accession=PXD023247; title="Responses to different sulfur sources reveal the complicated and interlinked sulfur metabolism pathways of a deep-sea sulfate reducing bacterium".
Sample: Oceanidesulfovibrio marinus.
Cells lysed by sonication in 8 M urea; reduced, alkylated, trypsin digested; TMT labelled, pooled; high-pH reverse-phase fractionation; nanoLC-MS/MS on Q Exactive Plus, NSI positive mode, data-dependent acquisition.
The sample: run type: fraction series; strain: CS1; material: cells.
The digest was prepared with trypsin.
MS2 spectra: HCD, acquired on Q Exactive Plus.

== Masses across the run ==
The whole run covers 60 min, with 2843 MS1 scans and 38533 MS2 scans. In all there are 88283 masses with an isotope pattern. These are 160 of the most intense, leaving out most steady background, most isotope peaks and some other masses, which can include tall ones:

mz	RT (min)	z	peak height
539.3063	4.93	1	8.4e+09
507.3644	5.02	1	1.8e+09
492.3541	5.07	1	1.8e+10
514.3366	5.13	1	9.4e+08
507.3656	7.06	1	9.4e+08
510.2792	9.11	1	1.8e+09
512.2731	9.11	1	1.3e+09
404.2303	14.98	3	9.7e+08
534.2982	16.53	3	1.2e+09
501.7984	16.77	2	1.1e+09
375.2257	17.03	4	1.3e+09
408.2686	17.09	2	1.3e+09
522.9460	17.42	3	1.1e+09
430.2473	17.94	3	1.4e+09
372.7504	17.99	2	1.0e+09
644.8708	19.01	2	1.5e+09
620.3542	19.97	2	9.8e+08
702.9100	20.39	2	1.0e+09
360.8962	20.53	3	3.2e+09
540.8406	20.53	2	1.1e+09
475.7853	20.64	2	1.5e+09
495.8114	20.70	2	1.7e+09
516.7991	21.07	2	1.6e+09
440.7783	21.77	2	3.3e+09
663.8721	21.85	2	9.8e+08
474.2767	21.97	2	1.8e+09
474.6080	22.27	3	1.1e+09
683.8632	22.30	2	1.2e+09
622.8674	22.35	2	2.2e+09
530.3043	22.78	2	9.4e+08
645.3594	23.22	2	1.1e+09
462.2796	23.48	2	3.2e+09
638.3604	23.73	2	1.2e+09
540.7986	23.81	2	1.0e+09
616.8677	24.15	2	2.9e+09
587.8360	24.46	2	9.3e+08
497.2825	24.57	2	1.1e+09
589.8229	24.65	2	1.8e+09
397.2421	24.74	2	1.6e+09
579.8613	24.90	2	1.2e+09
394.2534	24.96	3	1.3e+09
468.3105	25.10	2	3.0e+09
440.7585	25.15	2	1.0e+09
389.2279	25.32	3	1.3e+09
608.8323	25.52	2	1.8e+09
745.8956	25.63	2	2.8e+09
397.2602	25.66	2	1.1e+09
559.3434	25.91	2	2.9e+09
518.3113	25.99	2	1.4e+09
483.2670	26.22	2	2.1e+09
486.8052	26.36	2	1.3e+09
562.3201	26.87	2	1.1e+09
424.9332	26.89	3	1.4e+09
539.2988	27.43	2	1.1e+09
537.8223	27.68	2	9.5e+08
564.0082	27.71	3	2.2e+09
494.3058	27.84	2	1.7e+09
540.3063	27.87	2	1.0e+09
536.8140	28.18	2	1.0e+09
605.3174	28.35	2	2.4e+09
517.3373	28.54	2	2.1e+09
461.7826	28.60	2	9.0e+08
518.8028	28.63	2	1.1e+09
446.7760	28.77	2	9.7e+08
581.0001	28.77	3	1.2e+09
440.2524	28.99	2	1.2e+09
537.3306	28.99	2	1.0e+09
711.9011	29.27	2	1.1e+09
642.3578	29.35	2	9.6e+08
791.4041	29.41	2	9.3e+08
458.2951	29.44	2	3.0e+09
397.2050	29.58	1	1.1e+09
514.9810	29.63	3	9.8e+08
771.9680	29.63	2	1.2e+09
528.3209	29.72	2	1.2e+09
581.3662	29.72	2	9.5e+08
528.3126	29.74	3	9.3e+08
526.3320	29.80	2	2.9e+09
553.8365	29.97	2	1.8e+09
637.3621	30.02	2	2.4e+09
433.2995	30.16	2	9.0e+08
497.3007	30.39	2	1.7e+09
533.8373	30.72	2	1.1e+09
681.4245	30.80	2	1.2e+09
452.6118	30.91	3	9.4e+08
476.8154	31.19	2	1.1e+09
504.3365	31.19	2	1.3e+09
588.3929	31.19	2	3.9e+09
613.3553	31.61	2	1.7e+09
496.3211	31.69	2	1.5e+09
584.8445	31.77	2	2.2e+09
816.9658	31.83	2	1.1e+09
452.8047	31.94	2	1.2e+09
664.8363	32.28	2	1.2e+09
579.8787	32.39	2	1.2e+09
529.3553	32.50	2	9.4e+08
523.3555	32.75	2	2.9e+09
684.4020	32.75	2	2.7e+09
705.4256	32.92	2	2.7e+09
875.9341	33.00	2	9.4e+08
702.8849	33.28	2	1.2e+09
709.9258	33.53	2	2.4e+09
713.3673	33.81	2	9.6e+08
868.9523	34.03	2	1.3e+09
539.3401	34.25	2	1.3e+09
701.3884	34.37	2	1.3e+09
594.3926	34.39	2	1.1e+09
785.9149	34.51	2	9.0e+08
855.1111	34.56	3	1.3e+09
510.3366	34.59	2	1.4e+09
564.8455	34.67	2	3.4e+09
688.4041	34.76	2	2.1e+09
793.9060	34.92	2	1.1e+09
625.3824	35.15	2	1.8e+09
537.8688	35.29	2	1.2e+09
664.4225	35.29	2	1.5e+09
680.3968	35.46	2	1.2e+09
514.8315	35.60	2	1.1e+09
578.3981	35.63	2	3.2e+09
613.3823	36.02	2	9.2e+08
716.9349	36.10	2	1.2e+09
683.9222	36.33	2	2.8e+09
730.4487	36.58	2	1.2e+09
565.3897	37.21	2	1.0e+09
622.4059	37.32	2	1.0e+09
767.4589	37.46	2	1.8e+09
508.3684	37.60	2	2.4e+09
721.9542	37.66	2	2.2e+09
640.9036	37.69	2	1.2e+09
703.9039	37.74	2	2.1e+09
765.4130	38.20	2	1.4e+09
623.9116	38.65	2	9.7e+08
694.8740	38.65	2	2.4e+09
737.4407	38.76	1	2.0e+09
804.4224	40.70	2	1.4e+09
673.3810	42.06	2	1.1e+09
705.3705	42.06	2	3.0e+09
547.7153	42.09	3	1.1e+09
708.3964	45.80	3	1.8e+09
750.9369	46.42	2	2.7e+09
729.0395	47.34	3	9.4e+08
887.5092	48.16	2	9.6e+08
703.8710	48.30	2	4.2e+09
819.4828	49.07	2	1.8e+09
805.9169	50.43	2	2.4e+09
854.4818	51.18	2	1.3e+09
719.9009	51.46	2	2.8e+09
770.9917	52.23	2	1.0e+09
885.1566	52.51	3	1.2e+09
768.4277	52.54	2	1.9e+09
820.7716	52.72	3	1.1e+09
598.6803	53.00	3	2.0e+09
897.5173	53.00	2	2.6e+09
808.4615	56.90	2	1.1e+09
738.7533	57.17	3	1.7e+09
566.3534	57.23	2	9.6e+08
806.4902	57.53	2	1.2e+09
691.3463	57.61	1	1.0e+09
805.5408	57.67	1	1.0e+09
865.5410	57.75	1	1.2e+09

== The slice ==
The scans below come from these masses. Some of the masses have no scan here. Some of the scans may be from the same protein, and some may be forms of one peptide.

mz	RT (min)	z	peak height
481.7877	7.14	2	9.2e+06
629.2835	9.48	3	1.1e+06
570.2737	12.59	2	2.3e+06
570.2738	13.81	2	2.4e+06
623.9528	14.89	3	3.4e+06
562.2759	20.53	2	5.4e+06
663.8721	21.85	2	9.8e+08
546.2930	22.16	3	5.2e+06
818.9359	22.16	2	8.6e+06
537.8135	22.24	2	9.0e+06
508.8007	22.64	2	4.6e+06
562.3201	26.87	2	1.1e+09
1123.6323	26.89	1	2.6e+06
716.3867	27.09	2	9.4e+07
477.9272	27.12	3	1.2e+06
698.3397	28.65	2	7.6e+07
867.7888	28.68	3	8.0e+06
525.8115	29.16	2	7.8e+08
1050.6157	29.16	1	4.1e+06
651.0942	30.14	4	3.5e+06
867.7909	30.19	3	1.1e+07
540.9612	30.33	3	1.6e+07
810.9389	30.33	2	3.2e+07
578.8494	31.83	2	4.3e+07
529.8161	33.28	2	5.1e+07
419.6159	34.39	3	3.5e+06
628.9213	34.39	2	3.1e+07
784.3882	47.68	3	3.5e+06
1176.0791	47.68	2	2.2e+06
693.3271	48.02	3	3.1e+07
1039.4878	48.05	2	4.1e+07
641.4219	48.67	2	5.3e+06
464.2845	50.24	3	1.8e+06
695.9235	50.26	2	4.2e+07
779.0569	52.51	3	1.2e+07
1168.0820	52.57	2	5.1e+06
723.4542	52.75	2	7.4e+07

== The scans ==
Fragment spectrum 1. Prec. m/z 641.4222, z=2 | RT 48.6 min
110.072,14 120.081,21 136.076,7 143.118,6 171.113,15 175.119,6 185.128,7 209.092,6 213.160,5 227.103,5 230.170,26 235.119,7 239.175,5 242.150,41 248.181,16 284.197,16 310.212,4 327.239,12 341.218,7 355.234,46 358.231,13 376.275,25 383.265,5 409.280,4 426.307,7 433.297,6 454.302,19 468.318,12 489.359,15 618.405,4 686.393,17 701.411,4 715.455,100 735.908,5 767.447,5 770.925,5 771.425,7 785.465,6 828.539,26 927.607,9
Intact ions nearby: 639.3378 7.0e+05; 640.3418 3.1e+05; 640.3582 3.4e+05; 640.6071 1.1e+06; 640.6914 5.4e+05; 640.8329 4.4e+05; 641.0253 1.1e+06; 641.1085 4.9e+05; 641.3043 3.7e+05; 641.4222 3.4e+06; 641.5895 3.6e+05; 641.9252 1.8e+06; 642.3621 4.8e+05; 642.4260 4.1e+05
Peaks accounted for:
715.455 y(4)
355.234 b(4)
242.150 b(3)
230.170 tag ion
828.539 y(5)
376.275 y(1)
454.302 b(5)
284.197 VAL internal
171.113 b(2)
489.359 y(2)
327.239 a(4)
927.607 y(6)
426.307 a(5)
185.128 AL internal
143.118 a(2)
209.092 PE-H2O internal
227.103 PE internal
213.160 LV internal
383.265 VALV internal
310.212 VLP internal
618.405 y(3)
Sequences that fit:
1. AVALVLPELK(tmt) [near certain]

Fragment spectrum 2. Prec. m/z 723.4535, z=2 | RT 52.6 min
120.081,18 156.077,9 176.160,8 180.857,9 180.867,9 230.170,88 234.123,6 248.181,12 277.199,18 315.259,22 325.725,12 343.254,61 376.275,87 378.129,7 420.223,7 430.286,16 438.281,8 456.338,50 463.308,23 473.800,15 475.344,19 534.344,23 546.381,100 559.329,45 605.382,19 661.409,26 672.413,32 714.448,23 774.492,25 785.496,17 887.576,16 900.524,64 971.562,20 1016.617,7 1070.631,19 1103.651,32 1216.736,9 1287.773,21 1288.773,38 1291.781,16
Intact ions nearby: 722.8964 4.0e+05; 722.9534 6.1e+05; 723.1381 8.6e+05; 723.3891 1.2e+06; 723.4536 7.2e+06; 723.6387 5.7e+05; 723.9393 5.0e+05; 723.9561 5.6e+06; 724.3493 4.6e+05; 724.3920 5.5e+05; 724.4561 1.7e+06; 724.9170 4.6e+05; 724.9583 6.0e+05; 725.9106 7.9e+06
Peaks accounted for:
546.381 y(3)
230.170 tag ion
376.275 y(1)
900.524 b(6)
343.254 b(1)
559.329 b(3)
672.413 b(4)
1103.651 y(8)
661.409 y(4)
774.492 y(5)
714.448 prec-H2O++
315.259 a(1)
971.562 b(7)
475.344 y(2)
1070.631 b(8)
785.496 b(5)
887.576 y(6)
430.286 b(2)
1016.617 y(7)
Sequences that fit:
1. (tmt)-LSEILDAVK(tmt) [near certain]

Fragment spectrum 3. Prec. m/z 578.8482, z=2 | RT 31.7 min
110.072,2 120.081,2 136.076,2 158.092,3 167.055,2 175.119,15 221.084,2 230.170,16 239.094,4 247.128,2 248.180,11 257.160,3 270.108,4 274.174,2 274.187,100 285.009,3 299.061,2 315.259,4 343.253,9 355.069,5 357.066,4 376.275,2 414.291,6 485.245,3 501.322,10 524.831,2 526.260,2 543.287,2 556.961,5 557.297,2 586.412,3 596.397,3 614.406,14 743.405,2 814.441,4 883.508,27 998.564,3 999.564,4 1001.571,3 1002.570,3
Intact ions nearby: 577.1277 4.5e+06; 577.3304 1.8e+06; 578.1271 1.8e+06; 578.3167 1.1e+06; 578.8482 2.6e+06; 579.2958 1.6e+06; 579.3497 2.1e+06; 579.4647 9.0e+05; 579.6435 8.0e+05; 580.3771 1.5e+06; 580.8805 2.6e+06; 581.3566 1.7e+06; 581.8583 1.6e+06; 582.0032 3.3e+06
Peaks accounted for:
274.187 y(2)
883.508 b(7)
230.170 tag ion
175.119 y(1)
614.406 b(4)
501.322 b(3)
343.253 b(1)
414.291 b(2)
315.259 a(1)
270.108 PGD internal
814.441 y(8)
257.160 y(2)-NH3
586.412 a(4)
596.397 b(4)-H2O
158.092 y(1)-NH3
543.287 y(5)
743.405 y(7)
526.260 y(5)-NH3
Sequences that fit:
1. (tmt)-LASLPGDVR [near certain]

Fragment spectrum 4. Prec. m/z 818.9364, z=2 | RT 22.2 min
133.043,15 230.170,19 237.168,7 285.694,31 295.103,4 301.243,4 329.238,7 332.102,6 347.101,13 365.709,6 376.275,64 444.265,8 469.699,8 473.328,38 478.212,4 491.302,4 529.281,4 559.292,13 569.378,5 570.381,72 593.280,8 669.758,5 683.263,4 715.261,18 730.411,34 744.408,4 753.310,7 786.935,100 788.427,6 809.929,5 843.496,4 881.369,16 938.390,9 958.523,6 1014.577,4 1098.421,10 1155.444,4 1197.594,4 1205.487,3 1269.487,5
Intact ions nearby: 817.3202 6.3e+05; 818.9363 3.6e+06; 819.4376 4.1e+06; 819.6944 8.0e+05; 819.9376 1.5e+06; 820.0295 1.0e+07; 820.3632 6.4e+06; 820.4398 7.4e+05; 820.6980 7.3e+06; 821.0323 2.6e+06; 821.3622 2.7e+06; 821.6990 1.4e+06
Peaks accounted for:
786.935 prec-CH4SO++
376.275 y(1)
230.170 tag ion
559.292 b(3)
444.265 b(2)
329.238 b(1)
809.929 prec-H2O++
1197.594 b(9)-CH4SO
491.302 y(2)
301.243 a(1)
1014.577 y(7)-CH4SO
Sequences that fit:
1. (tmt)-VDDM(ox)QAQLDK(tmt) [near certain]

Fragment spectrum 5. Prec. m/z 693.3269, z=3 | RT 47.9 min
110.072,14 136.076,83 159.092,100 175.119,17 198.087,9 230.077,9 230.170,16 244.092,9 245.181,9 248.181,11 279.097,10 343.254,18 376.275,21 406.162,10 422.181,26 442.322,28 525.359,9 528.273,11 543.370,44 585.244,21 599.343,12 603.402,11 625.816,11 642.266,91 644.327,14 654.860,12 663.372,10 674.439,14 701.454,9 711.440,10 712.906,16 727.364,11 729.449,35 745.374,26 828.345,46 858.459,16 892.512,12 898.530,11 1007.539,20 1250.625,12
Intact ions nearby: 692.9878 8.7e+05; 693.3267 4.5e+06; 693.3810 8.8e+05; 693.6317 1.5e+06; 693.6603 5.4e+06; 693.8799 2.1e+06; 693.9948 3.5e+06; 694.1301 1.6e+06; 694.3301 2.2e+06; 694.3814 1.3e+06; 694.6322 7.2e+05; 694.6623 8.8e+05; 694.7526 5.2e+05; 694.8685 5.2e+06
Peaks accounted for:
159.092 immonium W
642.266 y(5)
136.076 immonium Y
828.345 y(6)
543.370 b(3)
729.449 b(4)
442.322 b(2)
422.181 y(3)
585.244 y(4)
1007.539 b(6)
343.254 b(1)
175.119 y(1)
230.170 tag ion
1250.625 b(8)
892.512 b(5)
711.440 b(4)-H2O
279.097 YD internal
406.162 y(6)-NH3++
244.092 NE internal
525.359 b(3)-H2O
230.077 DN internal
701.454 a(4)
Sequences that fit:
1. (tmt)-LVTWYDNEWGYSC(cam)R [near certain]

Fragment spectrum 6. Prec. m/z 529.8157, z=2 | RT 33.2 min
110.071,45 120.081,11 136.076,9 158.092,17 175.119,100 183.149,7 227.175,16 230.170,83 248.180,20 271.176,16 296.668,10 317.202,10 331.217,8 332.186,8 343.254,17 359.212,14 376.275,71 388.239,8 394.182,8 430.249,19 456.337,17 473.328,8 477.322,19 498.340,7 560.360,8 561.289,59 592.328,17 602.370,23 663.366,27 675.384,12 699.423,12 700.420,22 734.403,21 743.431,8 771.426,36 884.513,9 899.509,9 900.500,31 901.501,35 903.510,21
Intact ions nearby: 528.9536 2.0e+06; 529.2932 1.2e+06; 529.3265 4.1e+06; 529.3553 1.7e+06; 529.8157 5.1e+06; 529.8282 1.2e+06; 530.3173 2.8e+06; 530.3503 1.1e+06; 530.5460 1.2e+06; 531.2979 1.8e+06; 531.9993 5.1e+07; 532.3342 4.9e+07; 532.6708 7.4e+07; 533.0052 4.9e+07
Peaks accounted for:
175.119 y(1)
230.170 tag ion
561.289 b(3)
771.426 b(5)
700.420 y(6)
430.249 b(2)
158.092 y(1)-NH3
271.176 y(2)-NH3
359.212 b(1)
884.513 b(6)
743.431 a(5)
331.217 a(1)
498.340 y(4)
Sequences that fit:
1. (tmt)-EAMPLLR [near certain]

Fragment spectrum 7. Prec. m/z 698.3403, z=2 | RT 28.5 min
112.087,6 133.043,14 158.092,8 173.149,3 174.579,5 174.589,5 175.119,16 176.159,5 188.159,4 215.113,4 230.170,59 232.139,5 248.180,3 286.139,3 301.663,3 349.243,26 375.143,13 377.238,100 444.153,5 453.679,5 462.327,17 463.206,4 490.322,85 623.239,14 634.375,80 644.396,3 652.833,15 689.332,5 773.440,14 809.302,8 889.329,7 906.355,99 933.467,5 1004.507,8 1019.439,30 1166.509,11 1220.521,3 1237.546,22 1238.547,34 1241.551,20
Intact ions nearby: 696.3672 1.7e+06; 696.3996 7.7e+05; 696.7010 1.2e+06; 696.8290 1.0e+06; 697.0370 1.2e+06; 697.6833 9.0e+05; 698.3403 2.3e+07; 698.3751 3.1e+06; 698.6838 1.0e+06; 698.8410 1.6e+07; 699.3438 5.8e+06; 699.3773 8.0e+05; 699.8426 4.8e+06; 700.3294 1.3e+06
Peaks accounted for:
377.238 b(1)
906.355 y(8)
490.322 b(2)
230.170 tag ion
1019.439 y(9)
349.243 a(1)
462.327 a(2)
175.119 y(1)
133.043 immonium C(cam)
623.239 y(5)
773.440 b(5)
375.143 y(3)-NH3
158.092 y(1)-NH3
809.302 y(7)
1004.507 b(7)
889.329 y(8)-NH3
112.087 immonium R-NH3
453.679 y(8)++
232.139 y(2)
933.467 b(6)
689.332 prec-H2O++
444.153 PGEC(cam) internal
215.113 y(2)-NH3
463.206 y(4)
644.396 b(4)
Sequences that fit:
1. (tmt)-FLPGEC(cam)AC(cam)GR [near certain]

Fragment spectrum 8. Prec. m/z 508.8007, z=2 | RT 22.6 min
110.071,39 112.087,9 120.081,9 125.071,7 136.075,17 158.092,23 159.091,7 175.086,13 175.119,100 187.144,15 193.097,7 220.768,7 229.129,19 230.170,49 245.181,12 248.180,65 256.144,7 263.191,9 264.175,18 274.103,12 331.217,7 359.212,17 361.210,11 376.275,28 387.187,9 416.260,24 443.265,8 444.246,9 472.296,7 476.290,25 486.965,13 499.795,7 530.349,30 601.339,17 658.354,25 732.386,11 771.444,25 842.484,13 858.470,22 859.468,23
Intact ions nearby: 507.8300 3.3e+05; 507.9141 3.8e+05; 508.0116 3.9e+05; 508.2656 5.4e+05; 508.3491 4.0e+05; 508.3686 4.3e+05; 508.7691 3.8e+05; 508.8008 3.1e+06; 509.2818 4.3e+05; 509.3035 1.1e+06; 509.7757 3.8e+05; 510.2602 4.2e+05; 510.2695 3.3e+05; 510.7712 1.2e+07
Peaks accounted for:
175.119 y(1)
230.170 tag ion
771.444 b(5)
658.354 b(4)
416.260 y(4)
158.092 y(1)-NH3
229.129 y(2)-NH3
359.212 b(1)
601.339 b(3)
842.484 b(6)
112.087 immonium R-NH3
472.296 b(2)
499.795 prec-H2O++
331.217 a(1)
Sequences that fit:
1. (tmt)-EIEGLAR [very likely]

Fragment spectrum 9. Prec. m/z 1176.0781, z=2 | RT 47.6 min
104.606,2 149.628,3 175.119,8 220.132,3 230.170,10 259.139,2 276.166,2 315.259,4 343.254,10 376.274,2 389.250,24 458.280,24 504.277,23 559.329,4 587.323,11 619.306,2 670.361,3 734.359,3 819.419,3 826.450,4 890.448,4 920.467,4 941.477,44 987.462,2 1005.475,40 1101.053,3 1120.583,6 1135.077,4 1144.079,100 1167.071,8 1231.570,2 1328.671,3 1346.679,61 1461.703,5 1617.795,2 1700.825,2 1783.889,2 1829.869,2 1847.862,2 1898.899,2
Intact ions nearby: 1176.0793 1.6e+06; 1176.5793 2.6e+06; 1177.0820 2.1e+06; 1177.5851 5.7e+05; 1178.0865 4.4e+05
Peaks accounted for:
1144.079 prec-CH4SO++
1346.679 y(12)
941.477 b(7)-CH4SO
1005.475 b(7)
389.250 y(3)
458.280 b(2)
504.277 y(4)
587.323 b(3)
230.170 tag ion
343.254 b(1)
175.119 y(1)
1167.071 prec-H2O++
1120.583 y(10)
1461.703 y(13)
920.467 y(8)
315.259 a(1)
890.448 b(6)
826.450 b(6)-CH4SO
559.329 a(3)
670.361 b(4)-CH4SO
734.359 b(4)
819.419 y(7)
1328.671 y(12)-H2O
1829.869 b(15)-H2O
1231.570 b(9)
259.139 y(2)-NH3
619.306 y(5)
276.166 y(2)
1617.795 y(15)
1847.862 b(15)
987.462 b(7)-H2O
1783.889 b(15)-CH4SO
1898.899 b(16)-CH4SO
1700.825 y(16)-CH4SO
Sequences that fit:
1. (tmt)-LDEM(ox)GVDPESITSLDDLTR [near certain]

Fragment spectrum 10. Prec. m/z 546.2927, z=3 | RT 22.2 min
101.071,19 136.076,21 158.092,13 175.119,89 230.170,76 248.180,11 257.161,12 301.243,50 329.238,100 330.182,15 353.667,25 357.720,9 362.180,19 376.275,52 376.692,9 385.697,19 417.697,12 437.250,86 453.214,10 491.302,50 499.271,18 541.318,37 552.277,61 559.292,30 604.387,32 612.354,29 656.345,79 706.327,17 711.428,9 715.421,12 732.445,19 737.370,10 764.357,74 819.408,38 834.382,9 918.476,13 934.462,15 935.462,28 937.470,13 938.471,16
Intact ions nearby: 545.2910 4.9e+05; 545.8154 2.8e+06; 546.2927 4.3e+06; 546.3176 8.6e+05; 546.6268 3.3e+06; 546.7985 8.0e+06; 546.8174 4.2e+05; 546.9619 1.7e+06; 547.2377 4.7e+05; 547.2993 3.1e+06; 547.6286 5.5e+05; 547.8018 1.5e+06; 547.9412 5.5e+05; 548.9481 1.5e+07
Same neutral mass as scan 4, in a different charge state and at about the same time. The peaks in common include that scan's b(1), b(3), y(1) and y(2).
Peaks accounted for:
329.238 b(1)
230.170 tag ion
376.275 y(1)
491.302 y(2)
301.243 a(1)
604.387 y(3)
559.292 b(3)
732.445 y(4)
101.071 immonium Q
706.327 b(4)
715.421 y(4)-NH3
357.720 y(4)-H2O++
834.382 b(5)
Sequences that fit:
1. (tmt)-VDDM(ox)QAQLDK(tmt) [near certain]

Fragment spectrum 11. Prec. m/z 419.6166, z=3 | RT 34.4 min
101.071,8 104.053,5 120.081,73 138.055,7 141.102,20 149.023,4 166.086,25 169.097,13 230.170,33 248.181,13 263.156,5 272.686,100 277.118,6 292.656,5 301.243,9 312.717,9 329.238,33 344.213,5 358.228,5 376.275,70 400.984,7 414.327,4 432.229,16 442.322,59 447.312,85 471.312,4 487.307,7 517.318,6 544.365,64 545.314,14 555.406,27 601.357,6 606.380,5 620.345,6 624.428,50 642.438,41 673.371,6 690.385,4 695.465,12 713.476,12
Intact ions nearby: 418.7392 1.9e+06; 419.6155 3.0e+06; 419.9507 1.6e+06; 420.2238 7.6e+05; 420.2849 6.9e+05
Peaks accounted for:
272.686 y(3)++
447.312 y(2)
376.275 y(1)
544.365 y(3)
442.322 b(2)
624.428 b(4)-H2O
642.438 b(4)
230.170 tag ion
329.238 b(1)
555.406 b(3)
141.102 AP-CO internal
169.097 AP internal
713.476 b(5)
695.465 b(5)-H2O
301.243 a(1)
414.327 a(2)
Sequences that fit:
1. (tmt)-VIISAPAK(tmt) [near certain]

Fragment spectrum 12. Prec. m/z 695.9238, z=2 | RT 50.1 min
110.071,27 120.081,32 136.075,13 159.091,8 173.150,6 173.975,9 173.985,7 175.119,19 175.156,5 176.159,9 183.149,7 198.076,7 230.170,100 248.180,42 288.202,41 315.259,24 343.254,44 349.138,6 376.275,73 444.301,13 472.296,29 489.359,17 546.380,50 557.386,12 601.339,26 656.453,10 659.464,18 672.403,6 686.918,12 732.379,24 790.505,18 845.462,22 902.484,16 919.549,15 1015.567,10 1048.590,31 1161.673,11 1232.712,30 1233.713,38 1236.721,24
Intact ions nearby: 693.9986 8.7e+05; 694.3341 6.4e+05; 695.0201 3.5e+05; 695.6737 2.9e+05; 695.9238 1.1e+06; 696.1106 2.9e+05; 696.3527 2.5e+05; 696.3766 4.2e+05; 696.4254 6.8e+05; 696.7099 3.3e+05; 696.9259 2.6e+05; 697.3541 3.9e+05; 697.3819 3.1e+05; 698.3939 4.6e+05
Peaks accounted for:
230.170 tag ion
376.275 y(1)
546.380 y(3)
343.254 b(1)
1048.590 y(7)
472.296 b(2)
601.339 b(3)
315.259 a(1)
732.379 b(4)
845.462 b(5)
790.505 y(5)
659.464 y(4)
489.359 y(2)
902.484 b(6)
919.549 y(6)
444.301 a(2)
686.918 prec-H2O++
1015.567 b(7)
Sequences that fit:
1. (tmt)-IEEMLGLK(tmt) [near certain]

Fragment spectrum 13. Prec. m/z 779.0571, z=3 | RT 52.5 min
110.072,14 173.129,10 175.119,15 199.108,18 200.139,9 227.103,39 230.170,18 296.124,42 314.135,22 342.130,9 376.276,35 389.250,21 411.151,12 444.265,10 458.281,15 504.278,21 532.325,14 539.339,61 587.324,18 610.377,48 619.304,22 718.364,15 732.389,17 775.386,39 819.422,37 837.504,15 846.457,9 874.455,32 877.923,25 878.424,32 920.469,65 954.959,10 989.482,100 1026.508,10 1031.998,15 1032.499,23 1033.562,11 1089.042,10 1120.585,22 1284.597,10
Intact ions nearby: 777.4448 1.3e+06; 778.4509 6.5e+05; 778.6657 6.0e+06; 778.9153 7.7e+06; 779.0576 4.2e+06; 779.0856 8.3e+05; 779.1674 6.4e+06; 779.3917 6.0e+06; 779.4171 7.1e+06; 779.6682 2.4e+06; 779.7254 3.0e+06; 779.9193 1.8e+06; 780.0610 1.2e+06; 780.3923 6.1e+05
Against scan 9, this peptide measures about 15.99 Da lighter. Recurring here: scan 9's b(3), y(1), y(3), y(4), y(5), y(7), y(8) and y(10). Moved by the same mass: scan 9's b(4) to 718.364, b(6) to 874.455, b(7) to 989.482.
Peaks accounted for:
989.482 b(7)
920.469 y(8)
296.124 PES-H2O internal
775.386 b(5)
227.103 PE internal
819.422 y(7)
874.455 b(6)
314.135 PES internal
1120.585 y(10)
619.304 y(5)
504.278 y(4)
389.250 y(3)
230.170 tag ion
587.324 b(3)
199.108 PE-CO internal
732.389 y(6)
718.364 b(4)
175.119 y(1)
458.281 b(2)
1033.562 y(9)
1284.597 b(10)-H2O
846.457 a(6)
342.130 DPE internal
Sequences that fit:
1. (tmt)-LDEMGVDPESITSLDDLTR [near certain]

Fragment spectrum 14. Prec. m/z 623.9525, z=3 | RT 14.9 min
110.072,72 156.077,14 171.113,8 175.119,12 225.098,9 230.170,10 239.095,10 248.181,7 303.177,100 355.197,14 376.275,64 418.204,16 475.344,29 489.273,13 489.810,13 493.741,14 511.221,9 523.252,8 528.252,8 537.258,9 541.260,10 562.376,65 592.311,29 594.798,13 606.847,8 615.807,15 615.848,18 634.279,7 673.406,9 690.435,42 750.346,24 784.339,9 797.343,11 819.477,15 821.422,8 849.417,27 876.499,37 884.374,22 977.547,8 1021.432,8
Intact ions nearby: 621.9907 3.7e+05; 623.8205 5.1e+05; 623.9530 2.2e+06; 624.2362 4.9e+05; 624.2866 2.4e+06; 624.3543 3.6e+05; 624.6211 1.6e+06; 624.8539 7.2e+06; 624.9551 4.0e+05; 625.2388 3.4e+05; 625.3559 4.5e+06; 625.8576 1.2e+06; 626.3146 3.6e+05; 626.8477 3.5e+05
Peaks accounted for:
303.177 y(2)
110.072 immonium H
849.417 b(6)
750.346 b(5)
884.374 y(7)
418.204 y(3)
493.741 b(7)++
489.273 b(3)
175.119 y(1)
797.343 y(6)
230.170 tag ion
511.221 y(8)++
784.339 b(12)++
225.098 HS internal
537.258 b(8)++
528.252 b(8)-H2O++
1021.432 y(8)
821.422 a(6)
634.279 y(5)
Sequences that fit:
1. (tmt)-GAMC(cam)TVHSYTN(deam)DQR [near certain]

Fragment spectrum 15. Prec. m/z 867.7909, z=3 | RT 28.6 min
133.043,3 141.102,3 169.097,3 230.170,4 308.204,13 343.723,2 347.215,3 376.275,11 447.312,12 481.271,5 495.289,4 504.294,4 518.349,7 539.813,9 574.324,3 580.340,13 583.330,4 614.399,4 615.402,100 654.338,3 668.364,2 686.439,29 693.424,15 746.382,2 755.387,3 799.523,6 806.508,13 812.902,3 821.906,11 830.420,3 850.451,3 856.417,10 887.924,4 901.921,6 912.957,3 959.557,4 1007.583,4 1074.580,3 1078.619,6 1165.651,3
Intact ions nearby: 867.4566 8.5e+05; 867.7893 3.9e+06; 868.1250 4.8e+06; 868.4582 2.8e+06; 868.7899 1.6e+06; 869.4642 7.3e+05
Peaks accounted for:
615.402 y(4)
686.439 y(5)
693.424 b(4)
806.508 b(5)
308.204 y(4)++
580.340 b(3)
447.312 y(2)
376.275 y(1)
821.906 b(13)++
539.813 b(8)++
518.349 y(3)
799.523 y(6)
901.921 b(14)++
1078.619 b(8)
481.271 b(2)
230.170 tag ion
583.330 b(9)++
959.557 y(7)
504.294 b(7)++
1007.583 b(7)
495.289 b(7)-H2O++
1165.651 b(9)
654.338 b(10)-H2O++
574.324 b(9)-H2O++
169.097 AP internal
347.215 b(4)++
1074.580 y(8)
755.387 b(12)-H2O++
812.902 b(13)-H2O++
133.043 immonium C(cam)
141.102 AP-CO internal
343.723 y(5)++
Sequences that fit:
1. (tmt)-NHVIISNASC(cam)TTN(deam)C(cam)LAPAAK(tmt) [near certain]

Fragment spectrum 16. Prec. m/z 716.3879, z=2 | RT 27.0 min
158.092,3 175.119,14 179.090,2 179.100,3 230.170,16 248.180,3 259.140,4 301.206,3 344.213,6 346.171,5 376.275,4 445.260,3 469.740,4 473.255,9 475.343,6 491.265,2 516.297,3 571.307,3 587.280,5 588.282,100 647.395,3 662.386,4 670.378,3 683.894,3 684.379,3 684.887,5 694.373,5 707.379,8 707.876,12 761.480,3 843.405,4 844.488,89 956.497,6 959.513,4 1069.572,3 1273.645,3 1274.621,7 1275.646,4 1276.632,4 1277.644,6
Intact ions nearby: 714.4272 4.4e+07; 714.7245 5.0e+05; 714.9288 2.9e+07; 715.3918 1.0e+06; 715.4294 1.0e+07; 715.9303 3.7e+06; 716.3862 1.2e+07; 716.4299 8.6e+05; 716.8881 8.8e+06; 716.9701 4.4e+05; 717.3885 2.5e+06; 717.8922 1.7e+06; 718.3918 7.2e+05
Peaks accounted for:
588.282 b(3)
844.488 y(8)
230.170 tag ion
175.119 y(1)
707.876 prec-NH3++
473.255 b(2)
707.379 prec-H2O++
344.213 b(1)
346.171 y(3)-NH3
843.405 b(6)
959.513 y(9)
259.140 y(2)-NH3
158.092 y(1)-NH3
445.260 a(2)
1069.572 b(8)
Sequences that fit:
1. (tmt)-NEDPGTLLSTR [near certain]

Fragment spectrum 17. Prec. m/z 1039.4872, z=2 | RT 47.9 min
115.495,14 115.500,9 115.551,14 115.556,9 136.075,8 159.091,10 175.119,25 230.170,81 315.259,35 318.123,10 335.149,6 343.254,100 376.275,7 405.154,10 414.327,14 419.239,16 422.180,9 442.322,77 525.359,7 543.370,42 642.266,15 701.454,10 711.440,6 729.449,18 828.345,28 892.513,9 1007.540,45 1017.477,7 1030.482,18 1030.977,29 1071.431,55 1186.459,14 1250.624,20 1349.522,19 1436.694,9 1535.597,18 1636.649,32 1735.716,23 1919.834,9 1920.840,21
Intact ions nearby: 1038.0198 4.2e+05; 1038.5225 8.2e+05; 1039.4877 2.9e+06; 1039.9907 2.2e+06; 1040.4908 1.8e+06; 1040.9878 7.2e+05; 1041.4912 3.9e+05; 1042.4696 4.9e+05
The same neutral mass as scan 5, at another charge and at about the same time. Recurring here: that scan's b(4), b(5), b(6), b(8), y(1), y(3), y(5) and y(6).
Peaks accounted for:
343.254 b(1)
230.170 tag ion
442.322 b(2)
1071.431 y(8)
1007.540 b(6)
543.370 b(3)
315.259 a(1)
1636.649 y(12)
1030.977 prec-NH3++
828.345 y(6)
175.119 y(1)
1735.716 y(13)
1250.624 b(8)
1349.522 y(10)
1535.597 y(11)
729.449 b(4)
1030.482 prec-H2O++
642.266 y(5)
1186.459 y(9)
414.327 a(2)
405.154 y(3)-NH3
159.091 immonium W
318.123 y(2)-NH3
701.454 a(4)
422.180 y(3)
892.513 b(5)
1436.694 b(9)
136.075 immonium Y
525.359 b(3)-H2O
711.440 b(4)-H2O
335.149 y(2)
Sequences that fit:
1. (tmt)-LVTWYDNEWGYSC(cam)R [near certain]

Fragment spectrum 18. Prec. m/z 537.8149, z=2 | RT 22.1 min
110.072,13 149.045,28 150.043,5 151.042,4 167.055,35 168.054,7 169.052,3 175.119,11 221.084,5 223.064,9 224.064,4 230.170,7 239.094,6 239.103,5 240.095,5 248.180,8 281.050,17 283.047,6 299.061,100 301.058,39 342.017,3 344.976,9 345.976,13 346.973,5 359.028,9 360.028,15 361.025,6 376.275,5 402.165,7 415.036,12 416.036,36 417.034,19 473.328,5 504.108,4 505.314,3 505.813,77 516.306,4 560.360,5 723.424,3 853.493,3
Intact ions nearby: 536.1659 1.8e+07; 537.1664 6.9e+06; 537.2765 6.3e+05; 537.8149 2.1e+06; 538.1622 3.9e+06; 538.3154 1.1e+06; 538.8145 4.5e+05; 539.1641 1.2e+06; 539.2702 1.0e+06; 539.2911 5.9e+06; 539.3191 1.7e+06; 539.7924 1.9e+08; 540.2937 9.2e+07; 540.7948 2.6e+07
Peaks accounted for:
505.813 prec-CH4SO++
175.119 y(1)
230.170 tag ion
723.424 b(5)-CH4SO
Sequences that fit:
1. (tmt)-EAM(ox)PLLR [toss-up]

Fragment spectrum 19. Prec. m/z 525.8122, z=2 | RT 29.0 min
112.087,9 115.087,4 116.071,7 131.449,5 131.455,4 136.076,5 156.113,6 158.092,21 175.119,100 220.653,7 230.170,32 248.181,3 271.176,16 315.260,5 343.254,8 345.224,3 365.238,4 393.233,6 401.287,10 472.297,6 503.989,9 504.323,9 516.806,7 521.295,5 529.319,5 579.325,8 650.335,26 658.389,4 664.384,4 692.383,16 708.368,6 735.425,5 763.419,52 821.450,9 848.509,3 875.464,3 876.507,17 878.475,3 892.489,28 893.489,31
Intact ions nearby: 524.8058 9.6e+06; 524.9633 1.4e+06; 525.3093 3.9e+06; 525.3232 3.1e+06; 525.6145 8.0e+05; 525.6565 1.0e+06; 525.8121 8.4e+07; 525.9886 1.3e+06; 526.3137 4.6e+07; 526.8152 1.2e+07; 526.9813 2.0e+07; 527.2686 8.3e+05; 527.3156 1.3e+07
Peaks accounted for:
175.119 y(1)
763.419 b(5)
230.170 tag ion
158.092 y(1)-NH3
876.507 b(6)
692.383 b(4)
271.176 y(2)-NH3
112.087 immonium R-NH3
579.325 y(5)
343.254 b(1)
516.806 prec-H2O++
472.297 b(2)
708.368 y(6)
136.076 immonium Y
529.319 b(3)
315.260 a(1)
735.425 a(5)
664.384 a(4)
848.509 a(6)
Sequences that fit:
1. (tmt)-LEGYALR [near certain]

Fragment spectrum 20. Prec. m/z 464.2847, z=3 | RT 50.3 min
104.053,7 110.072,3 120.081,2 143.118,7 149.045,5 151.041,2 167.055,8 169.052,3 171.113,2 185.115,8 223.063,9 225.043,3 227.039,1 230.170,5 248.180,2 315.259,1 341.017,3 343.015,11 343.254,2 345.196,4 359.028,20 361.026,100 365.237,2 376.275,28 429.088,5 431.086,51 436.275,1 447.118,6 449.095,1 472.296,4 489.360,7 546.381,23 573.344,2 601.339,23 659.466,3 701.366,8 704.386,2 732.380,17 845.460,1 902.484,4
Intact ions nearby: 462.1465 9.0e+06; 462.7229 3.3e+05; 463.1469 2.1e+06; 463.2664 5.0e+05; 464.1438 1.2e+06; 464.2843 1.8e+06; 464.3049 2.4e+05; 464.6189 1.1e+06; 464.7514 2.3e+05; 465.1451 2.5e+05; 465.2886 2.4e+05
Same neutral mass as scan 12, at another charge and at about the same time. Recurring here: scan 12's b(3), b(4), b(5), b(6), y(1), y(2), y(3) and y(4).
Peaks accounted for:
376.275 y(1)
546.381 y(3)
601.339 b(3)
732.380 b(4)
489.360 y(2)
104.053 immonium M
230.170 tag ion
902.484 b(6)
472.296 b(2)
659.466 y(4)
704.386 a(4)
573.344 a(3)
343.254 b(1)
845.460 b(5)
315.259 a(1)
Sequences that fit:
1. (tmt)-IEEMLGLK(tmt) [near certain]

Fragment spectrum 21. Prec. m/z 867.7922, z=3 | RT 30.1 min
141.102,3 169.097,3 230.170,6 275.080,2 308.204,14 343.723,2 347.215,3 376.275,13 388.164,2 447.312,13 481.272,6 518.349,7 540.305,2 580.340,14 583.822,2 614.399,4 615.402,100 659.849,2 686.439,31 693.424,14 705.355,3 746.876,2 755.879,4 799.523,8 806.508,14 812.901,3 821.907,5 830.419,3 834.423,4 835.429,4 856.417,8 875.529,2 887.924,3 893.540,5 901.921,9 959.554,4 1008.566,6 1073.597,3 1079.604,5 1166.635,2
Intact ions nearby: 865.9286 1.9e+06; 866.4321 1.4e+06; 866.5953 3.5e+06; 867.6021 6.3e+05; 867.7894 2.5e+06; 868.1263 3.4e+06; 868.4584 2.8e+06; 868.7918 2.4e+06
The same precursor as scan 15. A modification may sit on another residue here, which would move the fragments between the two sites. The peaks in common include scan 15's y(2), y(3), y(4), y(4)++, y(5), y(5)++, y(6) and y(7).
Peaks accounted for:
615.402 y(4)
686.439 y(5)
806.508 b(5)
693.424 b(4)
308.204 y(4)++
580.340 b(3)
447.312 y(2)
376.275 y(1)
901.921 b(14)++
799.523 y(6)
518.349 y(3)
230.170 tag ion
1008.566 b(7)
481.272 b(2)
821.907 b(13)++
1079.604 b(8)
893.540 b(6)
755.879 b(12)-H2O++
959.554 y(7)
169.097 AP internal
812.901 b(13)-H2O++
1073.597 y(8)
705.355 b(11)-H2O++
141.102 AP-CO internal
347.215 b(4)++
1166.635 b(9)
388.164 NC(cam)L internal
875.529 b(6)-H2O
275.080 NC(cam) internal
343.723 y(5)++
583.822 b(9)++
540.305 b(8)++
Sequences that fit:
1. (tmt)-NHVIISN(deam)ASC(cam)TTNC(cam)LAPAAK(tmt) [near certain]

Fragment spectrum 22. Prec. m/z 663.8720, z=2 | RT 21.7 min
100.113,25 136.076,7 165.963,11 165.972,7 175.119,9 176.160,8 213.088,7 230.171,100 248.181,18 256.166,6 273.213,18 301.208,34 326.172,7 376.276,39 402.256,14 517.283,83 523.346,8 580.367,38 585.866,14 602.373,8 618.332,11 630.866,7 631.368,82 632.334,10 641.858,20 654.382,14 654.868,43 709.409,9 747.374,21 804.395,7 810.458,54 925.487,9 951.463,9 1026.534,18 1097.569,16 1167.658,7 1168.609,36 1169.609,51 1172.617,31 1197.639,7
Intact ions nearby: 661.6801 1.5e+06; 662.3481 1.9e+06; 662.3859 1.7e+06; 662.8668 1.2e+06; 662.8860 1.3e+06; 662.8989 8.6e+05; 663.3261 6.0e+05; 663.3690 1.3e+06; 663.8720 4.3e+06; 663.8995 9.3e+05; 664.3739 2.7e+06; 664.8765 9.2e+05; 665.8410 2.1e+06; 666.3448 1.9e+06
Peaks accounted for:
230.171 tag ion
517.283 b(3)
810.458 y(5)
654.868 prec-H2O++
376.276 y(1)
580.367 y(3)
301.208 b(1)
747.374 b(5)
273.213 a(1)
1026.534 y(7)
402.256 b(2)
618.332 b(4)
709.409 y(4)
951.463 b(7)
925.487 y(6)
523.346 y(2)
804.395 b(6)
Sequences that fit:
1. (tmt)-ATDTEGFK(tmt) [near certain]

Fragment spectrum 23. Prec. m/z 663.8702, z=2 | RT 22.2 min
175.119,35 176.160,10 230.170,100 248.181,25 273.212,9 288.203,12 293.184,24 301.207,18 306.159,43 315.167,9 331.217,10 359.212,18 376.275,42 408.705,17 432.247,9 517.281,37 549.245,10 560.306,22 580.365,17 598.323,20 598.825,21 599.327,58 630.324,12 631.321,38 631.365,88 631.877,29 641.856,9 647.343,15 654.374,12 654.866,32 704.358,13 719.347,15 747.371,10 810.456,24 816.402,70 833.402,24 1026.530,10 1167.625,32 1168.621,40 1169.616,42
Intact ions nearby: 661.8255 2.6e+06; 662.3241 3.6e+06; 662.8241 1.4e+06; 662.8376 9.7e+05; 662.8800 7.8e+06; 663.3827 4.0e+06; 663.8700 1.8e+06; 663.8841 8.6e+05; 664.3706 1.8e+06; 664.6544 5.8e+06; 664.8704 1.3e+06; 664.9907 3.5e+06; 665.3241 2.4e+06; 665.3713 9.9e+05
The same precursor as scan 22. Recurring here: scan 22's b(1), b(3), b(5), y(1), y(3), y(5) and y(7).
Peaks accounted for:
230.170 tag ion
376.275 y(1)
517.281 b(3)
654.866 prec-H2O++
810.456 y(5)
301.207 b(1)
580.365 y(3)
747.371 b(5)
1026.530 y(7)
273.212 a(1)
Sequences that fit:
1. (tmt)-ATDTEGFK(tmt) [near certain]
Looks chimeric with: (tmt)-MAQSGETNQPGIQDMR (3+, m/z 664.66): y(1) 175.119, y(2) 306.159, b(2) 432.247, y(4) 549.245, b(3) 560.306, b(4) 647.343, b(5) 704.358, y(6) 719.347, y(7) 816.402, b(6) 833.402

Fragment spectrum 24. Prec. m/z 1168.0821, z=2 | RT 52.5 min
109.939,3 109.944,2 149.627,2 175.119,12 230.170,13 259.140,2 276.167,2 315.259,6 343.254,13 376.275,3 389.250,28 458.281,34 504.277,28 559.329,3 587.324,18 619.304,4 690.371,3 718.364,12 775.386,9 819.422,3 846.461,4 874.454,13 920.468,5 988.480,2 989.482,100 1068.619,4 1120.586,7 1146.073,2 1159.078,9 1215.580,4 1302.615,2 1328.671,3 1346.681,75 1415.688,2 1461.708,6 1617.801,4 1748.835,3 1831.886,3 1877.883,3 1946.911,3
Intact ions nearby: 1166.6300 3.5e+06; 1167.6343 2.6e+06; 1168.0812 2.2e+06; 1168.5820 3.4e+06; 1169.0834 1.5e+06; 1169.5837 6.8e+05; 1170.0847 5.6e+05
The same neutral mass as scan 13, at another charge and at about the same time. Recurring here: that scan's b(7), y(1), y(3), y(4), y(5), y(7), y(8) and y(10).
Peaks accounted for:
989.482 b(7)
1346.681 y(12)
458.281 b(2)
504.277 y(4)
389.250 y(3)
587.324 b(3)
230.170 tag ion
874.454 b(6)
343.254 b(1)
718.364 b(4)
175.119 y(1)
775.386 b(5)
1159.078 prec-H2O++
1120.586 y(10)
1461.708 y(13)
315.259 a(1)
920.468 y(8)
1617.801 y(15)
1215.580 b(9)
846.461 a(6)
619.304 y(5)
1877.883 y(17)
559.329 a(3)
1831.886 b(15)
1328.671 y(12)-H2O
1748.835 y(16)
819.422 y(7)
1946.911 b(16)
690.371 a(4)
276.167 y(2)
259.140 y(2)-NH3
1302.615 b(10)
1415.688 b(11)
Sequences that fit:
1. (tmt)-LDEMGVDPESITSLDDLTR [near certain]

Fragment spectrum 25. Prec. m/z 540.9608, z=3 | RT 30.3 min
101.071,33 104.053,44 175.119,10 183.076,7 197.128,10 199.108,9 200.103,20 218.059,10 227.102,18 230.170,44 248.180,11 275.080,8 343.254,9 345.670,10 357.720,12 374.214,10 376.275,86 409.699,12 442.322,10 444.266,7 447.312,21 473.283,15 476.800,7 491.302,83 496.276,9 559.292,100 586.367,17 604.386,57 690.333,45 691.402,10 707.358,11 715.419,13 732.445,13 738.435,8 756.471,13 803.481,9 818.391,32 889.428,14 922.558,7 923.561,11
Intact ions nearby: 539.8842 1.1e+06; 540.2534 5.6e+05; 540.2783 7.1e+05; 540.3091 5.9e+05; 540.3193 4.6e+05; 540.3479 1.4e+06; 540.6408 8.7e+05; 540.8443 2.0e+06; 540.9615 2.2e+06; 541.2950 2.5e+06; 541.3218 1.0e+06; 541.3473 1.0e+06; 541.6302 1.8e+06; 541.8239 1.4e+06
Against scan 10, this peptide measures about 16.00 Da lighter. The peaks in common include scan 10's b(3), y(1), y(2), y(3) and y(4). Shifted by that mass: that scan's b(4) to 690.333, b(5) to 818.391.
Peaks accounted for:
559.292 b(3)
376.275 y(1)
491.302 y(2)
604.386 y(3)
690.333 b(4)
230.170 tag ion
104.053 immonium M
101.071 immonium Q
818.391 b(5)
200.103 QA internal
889.428 b(6)
732.445 y(4)
715.419 y(4)-NH3
357.720 y(4)-H2O++
803.481 y(5)
444.266 b(2)
Sequences that fit:
1. (tmt)-VDDMQAQLDK(tmt) [near certain]

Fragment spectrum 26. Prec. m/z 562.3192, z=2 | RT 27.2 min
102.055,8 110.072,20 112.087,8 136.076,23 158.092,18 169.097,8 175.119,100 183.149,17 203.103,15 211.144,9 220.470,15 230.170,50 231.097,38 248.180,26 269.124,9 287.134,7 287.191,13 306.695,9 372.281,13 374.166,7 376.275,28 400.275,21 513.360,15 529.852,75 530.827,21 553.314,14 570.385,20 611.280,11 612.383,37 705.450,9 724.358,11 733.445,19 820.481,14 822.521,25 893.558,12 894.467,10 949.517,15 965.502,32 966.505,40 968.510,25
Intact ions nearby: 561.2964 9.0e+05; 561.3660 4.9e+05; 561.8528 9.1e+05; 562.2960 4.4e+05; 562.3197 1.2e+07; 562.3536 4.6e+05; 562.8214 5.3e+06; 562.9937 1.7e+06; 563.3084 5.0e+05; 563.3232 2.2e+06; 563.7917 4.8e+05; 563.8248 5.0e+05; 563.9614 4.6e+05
Peaks accounted for:
175.119 y(1)
230.170 tag ion
136.076 immonium Y
400.275 b(2)
570.385 b(4)
733.445 b(5)
158.092 y(1)-NH3
949.517 b(7)
513.360 b(3)
553.314 prec-H2O++
820.481 b(6)
287.191 b(1)
372.281 a(2)
724.358 y(6)
611.280 y(5)
705.450 a(5)
112.087 immonium R-NH3
102.055 immonium E
287.134 y(2)-NH3
374.166 y(3)-NH3
Sequences that fit:
1. (tmt)-GILGYSER [near certain]

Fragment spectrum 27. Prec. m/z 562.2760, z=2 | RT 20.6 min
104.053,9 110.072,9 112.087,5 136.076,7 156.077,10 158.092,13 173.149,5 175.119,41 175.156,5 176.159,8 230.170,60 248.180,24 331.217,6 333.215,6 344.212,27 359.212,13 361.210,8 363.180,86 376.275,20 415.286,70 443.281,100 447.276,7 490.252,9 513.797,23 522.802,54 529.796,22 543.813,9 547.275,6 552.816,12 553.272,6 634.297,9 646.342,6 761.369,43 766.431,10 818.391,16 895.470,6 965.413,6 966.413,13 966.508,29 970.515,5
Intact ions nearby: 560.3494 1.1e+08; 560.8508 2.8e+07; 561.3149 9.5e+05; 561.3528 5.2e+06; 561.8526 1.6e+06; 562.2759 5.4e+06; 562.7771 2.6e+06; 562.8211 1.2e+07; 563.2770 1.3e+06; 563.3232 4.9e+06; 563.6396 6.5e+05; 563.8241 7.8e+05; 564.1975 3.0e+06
Peaks accounted for:
363.180 y(3)
230.170 tag ion
761.369 b(5)
175.119 y(1)
818.391 b(6)
158.092 y(1)-NH3
634.297 y(6)
490.252 b(2)
104.053 immonium M
361.210 b(1)
553.272 prec-H2O++
646.342 b(4)
333.215 a(1)
547.275 b(3)
112.087 immonium R-NH3
Sequences that fit:
1. (tmt)-MEGVDGMR [near certain]

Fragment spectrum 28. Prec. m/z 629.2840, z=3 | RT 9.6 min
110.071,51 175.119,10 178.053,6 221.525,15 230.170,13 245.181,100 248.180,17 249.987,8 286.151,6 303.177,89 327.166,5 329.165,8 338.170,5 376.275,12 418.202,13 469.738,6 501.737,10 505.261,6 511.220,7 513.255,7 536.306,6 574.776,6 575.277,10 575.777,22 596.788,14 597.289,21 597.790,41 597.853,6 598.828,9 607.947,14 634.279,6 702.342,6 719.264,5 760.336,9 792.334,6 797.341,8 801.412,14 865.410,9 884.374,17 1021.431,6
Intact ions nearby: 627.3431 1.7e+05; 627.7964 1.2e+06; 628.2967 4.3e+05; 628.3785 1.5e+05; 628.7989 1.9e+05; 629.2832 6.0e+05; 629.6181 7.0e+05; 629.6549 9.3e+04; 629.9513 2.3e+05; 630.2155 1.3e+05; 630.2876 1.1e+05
Compared with scan 14, the neutral mass is about 15.99 Da heavier. Shared peaks include that scan's y(1), y(2), y(3), y(5), y(6), y(7), y(8) and y(8)++. Moved by the same mass, divided by the ion's charge: that scan's b(3) to 505.261, b(6) to 865.410, b(7)++ to 501.737, b(12)++ to 792.334.
Peaks accounted for:
303.177 y(2)
110.071 immonium H
884.374 y(7)
801.412 b(6)-CH4SO
607.947 prec-CH4SO+++
230.170 tag ion
418.202 y(3)
501.737 b(7)++
175.119 y(1)
865.410 b(6)
797.341 y(6)
511.220 y(8)++
792.334 b(12)++
1021.431 y(8)
702.342 b(5)-CH4SO
505.261 b(3)
634.279 y(5)
286.151 y(2)-NH3
Sequences that fit:
1. (tmt)-GAM(ox)C(cam)TVHSYTN(deam)DQR [near certain]

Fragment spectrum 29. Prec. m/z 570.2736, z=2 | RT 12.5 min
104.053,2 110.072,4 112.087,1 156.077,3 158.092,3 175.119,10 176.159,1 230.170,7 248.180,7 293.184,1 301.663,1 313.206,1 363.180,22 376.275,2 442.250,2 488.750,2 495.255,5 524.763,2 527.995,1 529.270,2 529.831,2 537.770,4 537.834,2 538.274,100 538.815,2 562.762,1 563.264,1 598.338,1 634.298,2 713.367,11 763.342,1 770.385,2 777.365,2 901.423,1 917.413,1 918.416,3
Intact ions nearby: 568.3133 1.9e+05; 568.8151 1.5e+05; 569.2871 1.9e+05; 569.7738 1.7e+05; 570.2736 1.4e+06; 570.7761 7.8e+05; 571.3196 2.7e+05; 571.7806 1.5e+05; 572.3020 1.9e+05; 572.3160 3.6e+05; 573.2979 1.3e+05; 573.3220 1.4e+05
Relative to scan 27, this peptide measures about 16.00 Da heavier. Shared peaks include scan 27's y(1), y(3) and y(6). Shifted by that mass: that scan's b(3) to 563.264, b(5) to 777.365.
Peaks accounted for:
538.274 prec-CH4SO++
363.180 y(3)
713.367 b(5)-CH4SO
175.119 y(1)
230.170 tag ion
158.092 y(1)-NH3
777.365 b(5)
770.385 b(6)-CH4SO
442.250 b(2)-CH4SO
634.298 y(6)
104.053 immonium M
112.087 immonium R-NH3
563.264 b(3)
598.338 b(4)-CH4SO
763.342 y(7)
901.423 b(7)-CH4SO
Sequences that fit:
1. (tmt)-M(ox)EGVDGMR [near certain]

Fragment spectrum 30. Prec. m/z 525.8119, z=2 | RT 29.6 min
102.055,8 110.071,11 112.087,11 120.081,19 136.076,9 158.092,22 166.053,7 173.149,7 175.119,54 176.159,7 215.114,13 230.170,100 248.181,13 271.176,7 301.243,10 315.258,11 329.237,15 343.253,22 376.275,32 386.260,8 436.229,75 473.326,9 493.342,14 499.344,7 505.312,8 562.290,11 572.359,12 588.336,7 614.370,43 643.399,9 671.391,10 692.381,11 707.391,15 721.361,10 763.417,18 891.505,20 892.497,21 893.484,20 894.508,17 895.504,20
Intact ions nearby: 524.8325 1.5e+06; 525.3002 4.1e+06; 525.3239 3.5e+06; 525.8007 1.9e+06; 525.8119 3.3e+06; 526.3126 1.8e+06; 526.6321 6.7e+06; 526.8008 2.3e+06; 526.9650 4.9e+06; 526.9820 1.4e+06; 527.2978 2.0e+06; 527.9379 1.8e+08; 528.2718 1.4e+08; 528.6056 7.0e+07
The same precursor as scan 19. Shared peaks include scan 19's b(1), b(4), b(5) and y(1).
Peaks accounted for:
230.170 tag ion
175.119 y(1)
343.253 b(1)
158.092 y(1)-NH3
763.417 b(5)
692.381 b(4)
562.290 y(5)-NH3
315.258 a(1)
112.087 immonium R-NH3
136.076 immonium Y
102.055 immonium E
271.176 y(2)-NH3
Sequences that fit:
1. (tmt)-LEGYALR [very likely]

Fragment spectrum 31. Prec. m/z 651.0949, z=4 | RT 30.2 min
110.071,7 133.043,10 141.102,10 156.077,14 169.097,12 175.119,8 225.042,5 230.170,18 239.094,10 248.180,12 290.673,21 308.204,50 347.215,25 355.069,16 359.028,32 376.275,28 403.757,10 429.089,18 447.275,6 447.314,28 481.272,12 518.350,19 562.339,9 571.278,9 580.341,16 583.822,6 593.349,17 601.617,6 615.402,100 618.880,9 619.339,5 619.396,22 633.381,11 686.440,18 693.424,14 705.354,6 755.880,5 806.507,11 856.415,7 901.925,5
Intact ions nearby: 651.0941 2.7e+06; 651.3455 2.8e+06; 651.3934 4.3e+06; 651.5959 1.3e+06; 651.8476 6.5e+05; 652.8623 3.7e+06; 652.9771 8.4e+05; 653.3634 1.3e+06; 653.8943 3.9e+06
The same neutral mass as scan 15, at another charge, but 2 min later. A modification may sit on another residue here, which would move the fragments between the two sites. The peaks in common include that scan's b(5), b(14)++, y(1), y(2), y(3), y(4), y(4)++ and y(5).
Peaks accounted for:
615.402 y(4)
308.204 y(4)++
376.275 y(1)
447.314 y(2)
347.215 b(4)++
290.673 b(3)++
518.350 y(3)
230.170 tag ion
686.440 y(5)
580.341 b(3)
693.424 b(4)
169.097 AP internal
481.272 b(2)
806.507 b(5)
133.043 immonium C(cam)
141.102 AP-CO internal
403.757 b(5)++
110.071 immonium H
447.275 b(6)++
583.822 b(9)++
705.354 b(11)-H2O++
755.880 b(12)-H2O++
901.925 b(14)++
Sequences that fit:
1. (tmt)-NHVIISN(deam)ASC(cam)TTNC(cam)LAPAAK(tmt) [likely]
2. (tmt)-NHVIISNASC(cam)TTN(deam)C(cam)LAPAAK(tmt) [long shot]

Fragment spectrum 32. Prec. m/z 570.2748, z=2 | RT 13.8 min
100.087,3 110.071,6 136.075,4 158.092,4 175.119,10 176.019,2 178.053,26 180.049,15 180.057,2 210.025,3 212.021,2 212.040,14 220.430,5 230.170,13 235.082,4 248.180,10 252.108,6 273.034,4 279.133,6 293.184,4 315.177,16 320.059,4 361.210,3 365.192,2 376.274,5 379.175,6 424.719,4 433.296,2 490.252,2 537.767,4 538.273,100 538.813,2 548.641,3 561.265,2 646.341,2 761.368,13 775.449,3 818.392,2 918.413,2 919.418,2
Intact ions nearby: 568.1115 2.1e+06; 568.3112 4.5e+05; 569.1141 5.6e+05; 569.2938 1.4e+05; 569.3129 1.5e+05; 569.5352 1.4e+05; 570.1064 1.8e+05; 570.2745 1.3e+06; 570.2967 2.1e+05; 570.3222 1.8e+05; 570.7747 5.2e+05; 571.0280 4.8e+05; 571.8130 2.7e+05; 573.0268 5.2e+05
Compared with scan 27, the neutral mass is about 16.00 Da heavier. Shared peaks include scan 27's b(1), b(2), b(4), b(5), b(6) and y(1). Shifted by that mass: that scan's y(3) to 379.175.
Peaks accounted for:
538.273 prec-CH4SO++
315.177 y(3)-CH4SO
761.368 b(5)
230.170 tag ion
175.119 y(1)
379.175 y(3)
158.092 y(1)-NH3
361.210 b(1)
561.265 prec-H2O++
646.341 b(4)
818.392 b(6)
490.252 b(2)
Sequences that fit:
1. (tmt)-MEGVDGM(ox)R [very likely]

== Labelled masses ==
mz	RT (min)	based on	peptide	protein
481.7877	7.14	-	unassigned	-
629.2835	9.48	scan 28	(tmt)-GAM(ox)C(cam)TVHSYTN(deam)DQR	gap
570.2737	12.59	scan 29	(tmt)-M(ox)EGVDGMR	Response regulator (A0A6P1ZD90)
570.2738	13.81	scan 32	(tmt)-MEGVDGM(ox)R	Response regulator (A0A6P1ZD90)
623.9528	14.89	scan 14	(tmt)-GAMC(cam)TVHSYTN(deam)DQR	gap
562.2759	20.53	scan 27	(tmt)-MEGVDGMR	Response regulator (A0A6P1ZD90)
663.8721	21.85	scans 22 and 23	(tmt)-ATDTEGFK(tmt)	gap
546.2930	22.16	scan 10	(tmt)-VDDM(ox)QAQLDK(tmt)	Uncharacterized protein (A0A6P1ZG23)
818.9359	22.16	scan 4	(tmt)-VDDM(ox)QAQLDK(tmt)	Uncharacterized protein (A0A6P1ZG23)
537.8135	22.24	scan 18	(tmt)-EAM(ox)PLLR (uncertain)	Phenylacetate-coenzyme A ligase (A0ABX6NKJ6), if the peptide is right
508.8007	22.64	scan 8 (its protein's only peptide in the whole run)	(tmt)-EIEGLAR	DEAD/DEAH box helicase (A0ABX6NKZ1) (rests on one peptide)
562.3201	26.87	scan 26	(tmt)-GILGYSER	gap
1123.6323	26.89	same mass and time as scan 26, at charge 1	(tmt)-GILGYSER	gap
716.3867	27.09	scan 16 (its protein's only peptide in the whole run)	(tmt)-NEDPGTLLSTR	cas5e (rests on one peptide)
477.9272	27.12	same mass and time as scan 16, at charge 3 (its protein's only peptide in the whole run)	(tmt)-NEDPGTLLSTR	cas5e (rests on one peptide)
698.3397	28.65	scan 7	(tmt)-FLPGEC(cam)AC(cam)GR	Phenylacetate-coenzyme A ligase (A0ABX6NKJ6)
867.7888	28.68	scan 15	(tmt)-NHVIISNASC(cam)TTN(deam)C(cam)LAPAAK(tmt)	gap
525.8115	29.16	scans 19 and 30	(tmt)-LEGYALR	gap
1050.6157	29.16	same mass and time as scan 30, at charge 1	(tmt)-LEGYALR	gap
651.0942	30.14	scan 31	(tmt)-NHVIISN(deam)ASC(cam)TTNC(cam)LAPAAK(tmt) (site uncertain)	gap
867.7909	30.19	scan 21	(tmt)-NHVIISN(deam)ASC(cam)TTNC(cam)LAPAAK(tmt)	gap
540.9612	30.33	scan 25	(tmt)-VDDMQAQLDK(tmt)	Uncharacterized protein (A0A6P1ZG23)
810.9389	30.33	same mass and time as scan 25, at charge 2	(tmt)-VDDMQAQLDK(tmt)	Uncharacterized protein (A0A6P1ZG23)
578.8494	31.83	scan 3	(tmt)-LASLPGDVR	Uncharacterized protein (A0A6P1ZG23)
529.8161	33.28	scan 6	(tmt)-EAMPLLR	Phenylacetate-coenzyme A ligase (A0ABX6NKJ6)
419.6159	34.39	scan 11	(tmt)-VIISAPAK(tmt)	gap
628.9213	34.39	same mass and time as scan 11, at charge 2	(tmt)-VIISAPAK(tmt)	gap
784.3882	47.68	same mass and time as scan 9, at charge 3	(tmt)-LDEM(ox)GVDPESITSLDDLTR	Phenylacetate-coenzyme A ligase (A0ABX6NKJ6)
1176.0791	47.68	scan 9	(tmt)-LDEM(ox)GVDPESITSLDDLTR	Phenylacetate-coenzyme A ligase (A0ABX6NKJ6)
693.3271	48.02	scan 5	(tmt)-LVTWYDNEWGYSC(cam)R	gap
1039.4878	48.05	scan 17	(tmt)-LVTWYDNEWGYSC(cam)R	gap
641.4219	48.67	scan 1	AVALVLPELK(tmt)	gap
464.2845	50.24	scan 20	(tmt)-IEEMLGLK(tmt)	Phenylacetate-coenzyme A ligase (A0ABX6NKJ6)
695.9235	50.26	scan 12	(tmt)-IEEMLGLK(tmt)	Phenylacetate-coenzyme A ligase (A0ABX6NKJ6)
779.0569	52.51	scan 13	(tmt)-LDEMGVDPESITSLDDLTR	Phenylacetate-coenzyme A ligase (A0ABX6NKJ6)
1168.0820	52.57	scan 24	(tmt)-LDEMGVDPESITSLDDLTR	Phenylacetate-coenzyme A ligase (A0ABX6NKJ6)
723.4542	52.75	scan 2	(tmt)-LSEILDAVK(tmt)	Response regulator (A0A6P1ZD90)

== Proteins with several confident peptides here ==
- Scans 1, 5, 11, 14, 15, 17, 19, 21, 22, 23, 26, 28, 30 and 31: 8 peptides of Glyceraldehyde-3-phosphate dehydrogenase (gap, A0A6P1ZJK8). These scans cover residues 120-127, 146-165, 176-189, 218-227, 230-236, 254-261, 274-281 and 312-325 of its 338 residues.
- Scans 2, 27, 29 and 32: 2 peptides of Response regulator (DQK91_17815, A0A6P1ZD90). These scans cover residues 61-68 and 112-120 of its 144 residues.
- Scans 3, 4, 10 and 25: 2 peptides of Uncharacterized protein (DQK91_13255, A0A6P1ZG23). These scans cover residues 88-106 of its 153 residues.
- Scans 6, 7, 9, 12, 13, 20 and 24: 4 peptides of Phenylacetate-coenzyme A ligase (E8L03_17220, A0ABX6NKJ6). These scans cover residues 40-58, 221-228, 289-295 and 304-313 of its 433 residues. Scan 18 may belong here too.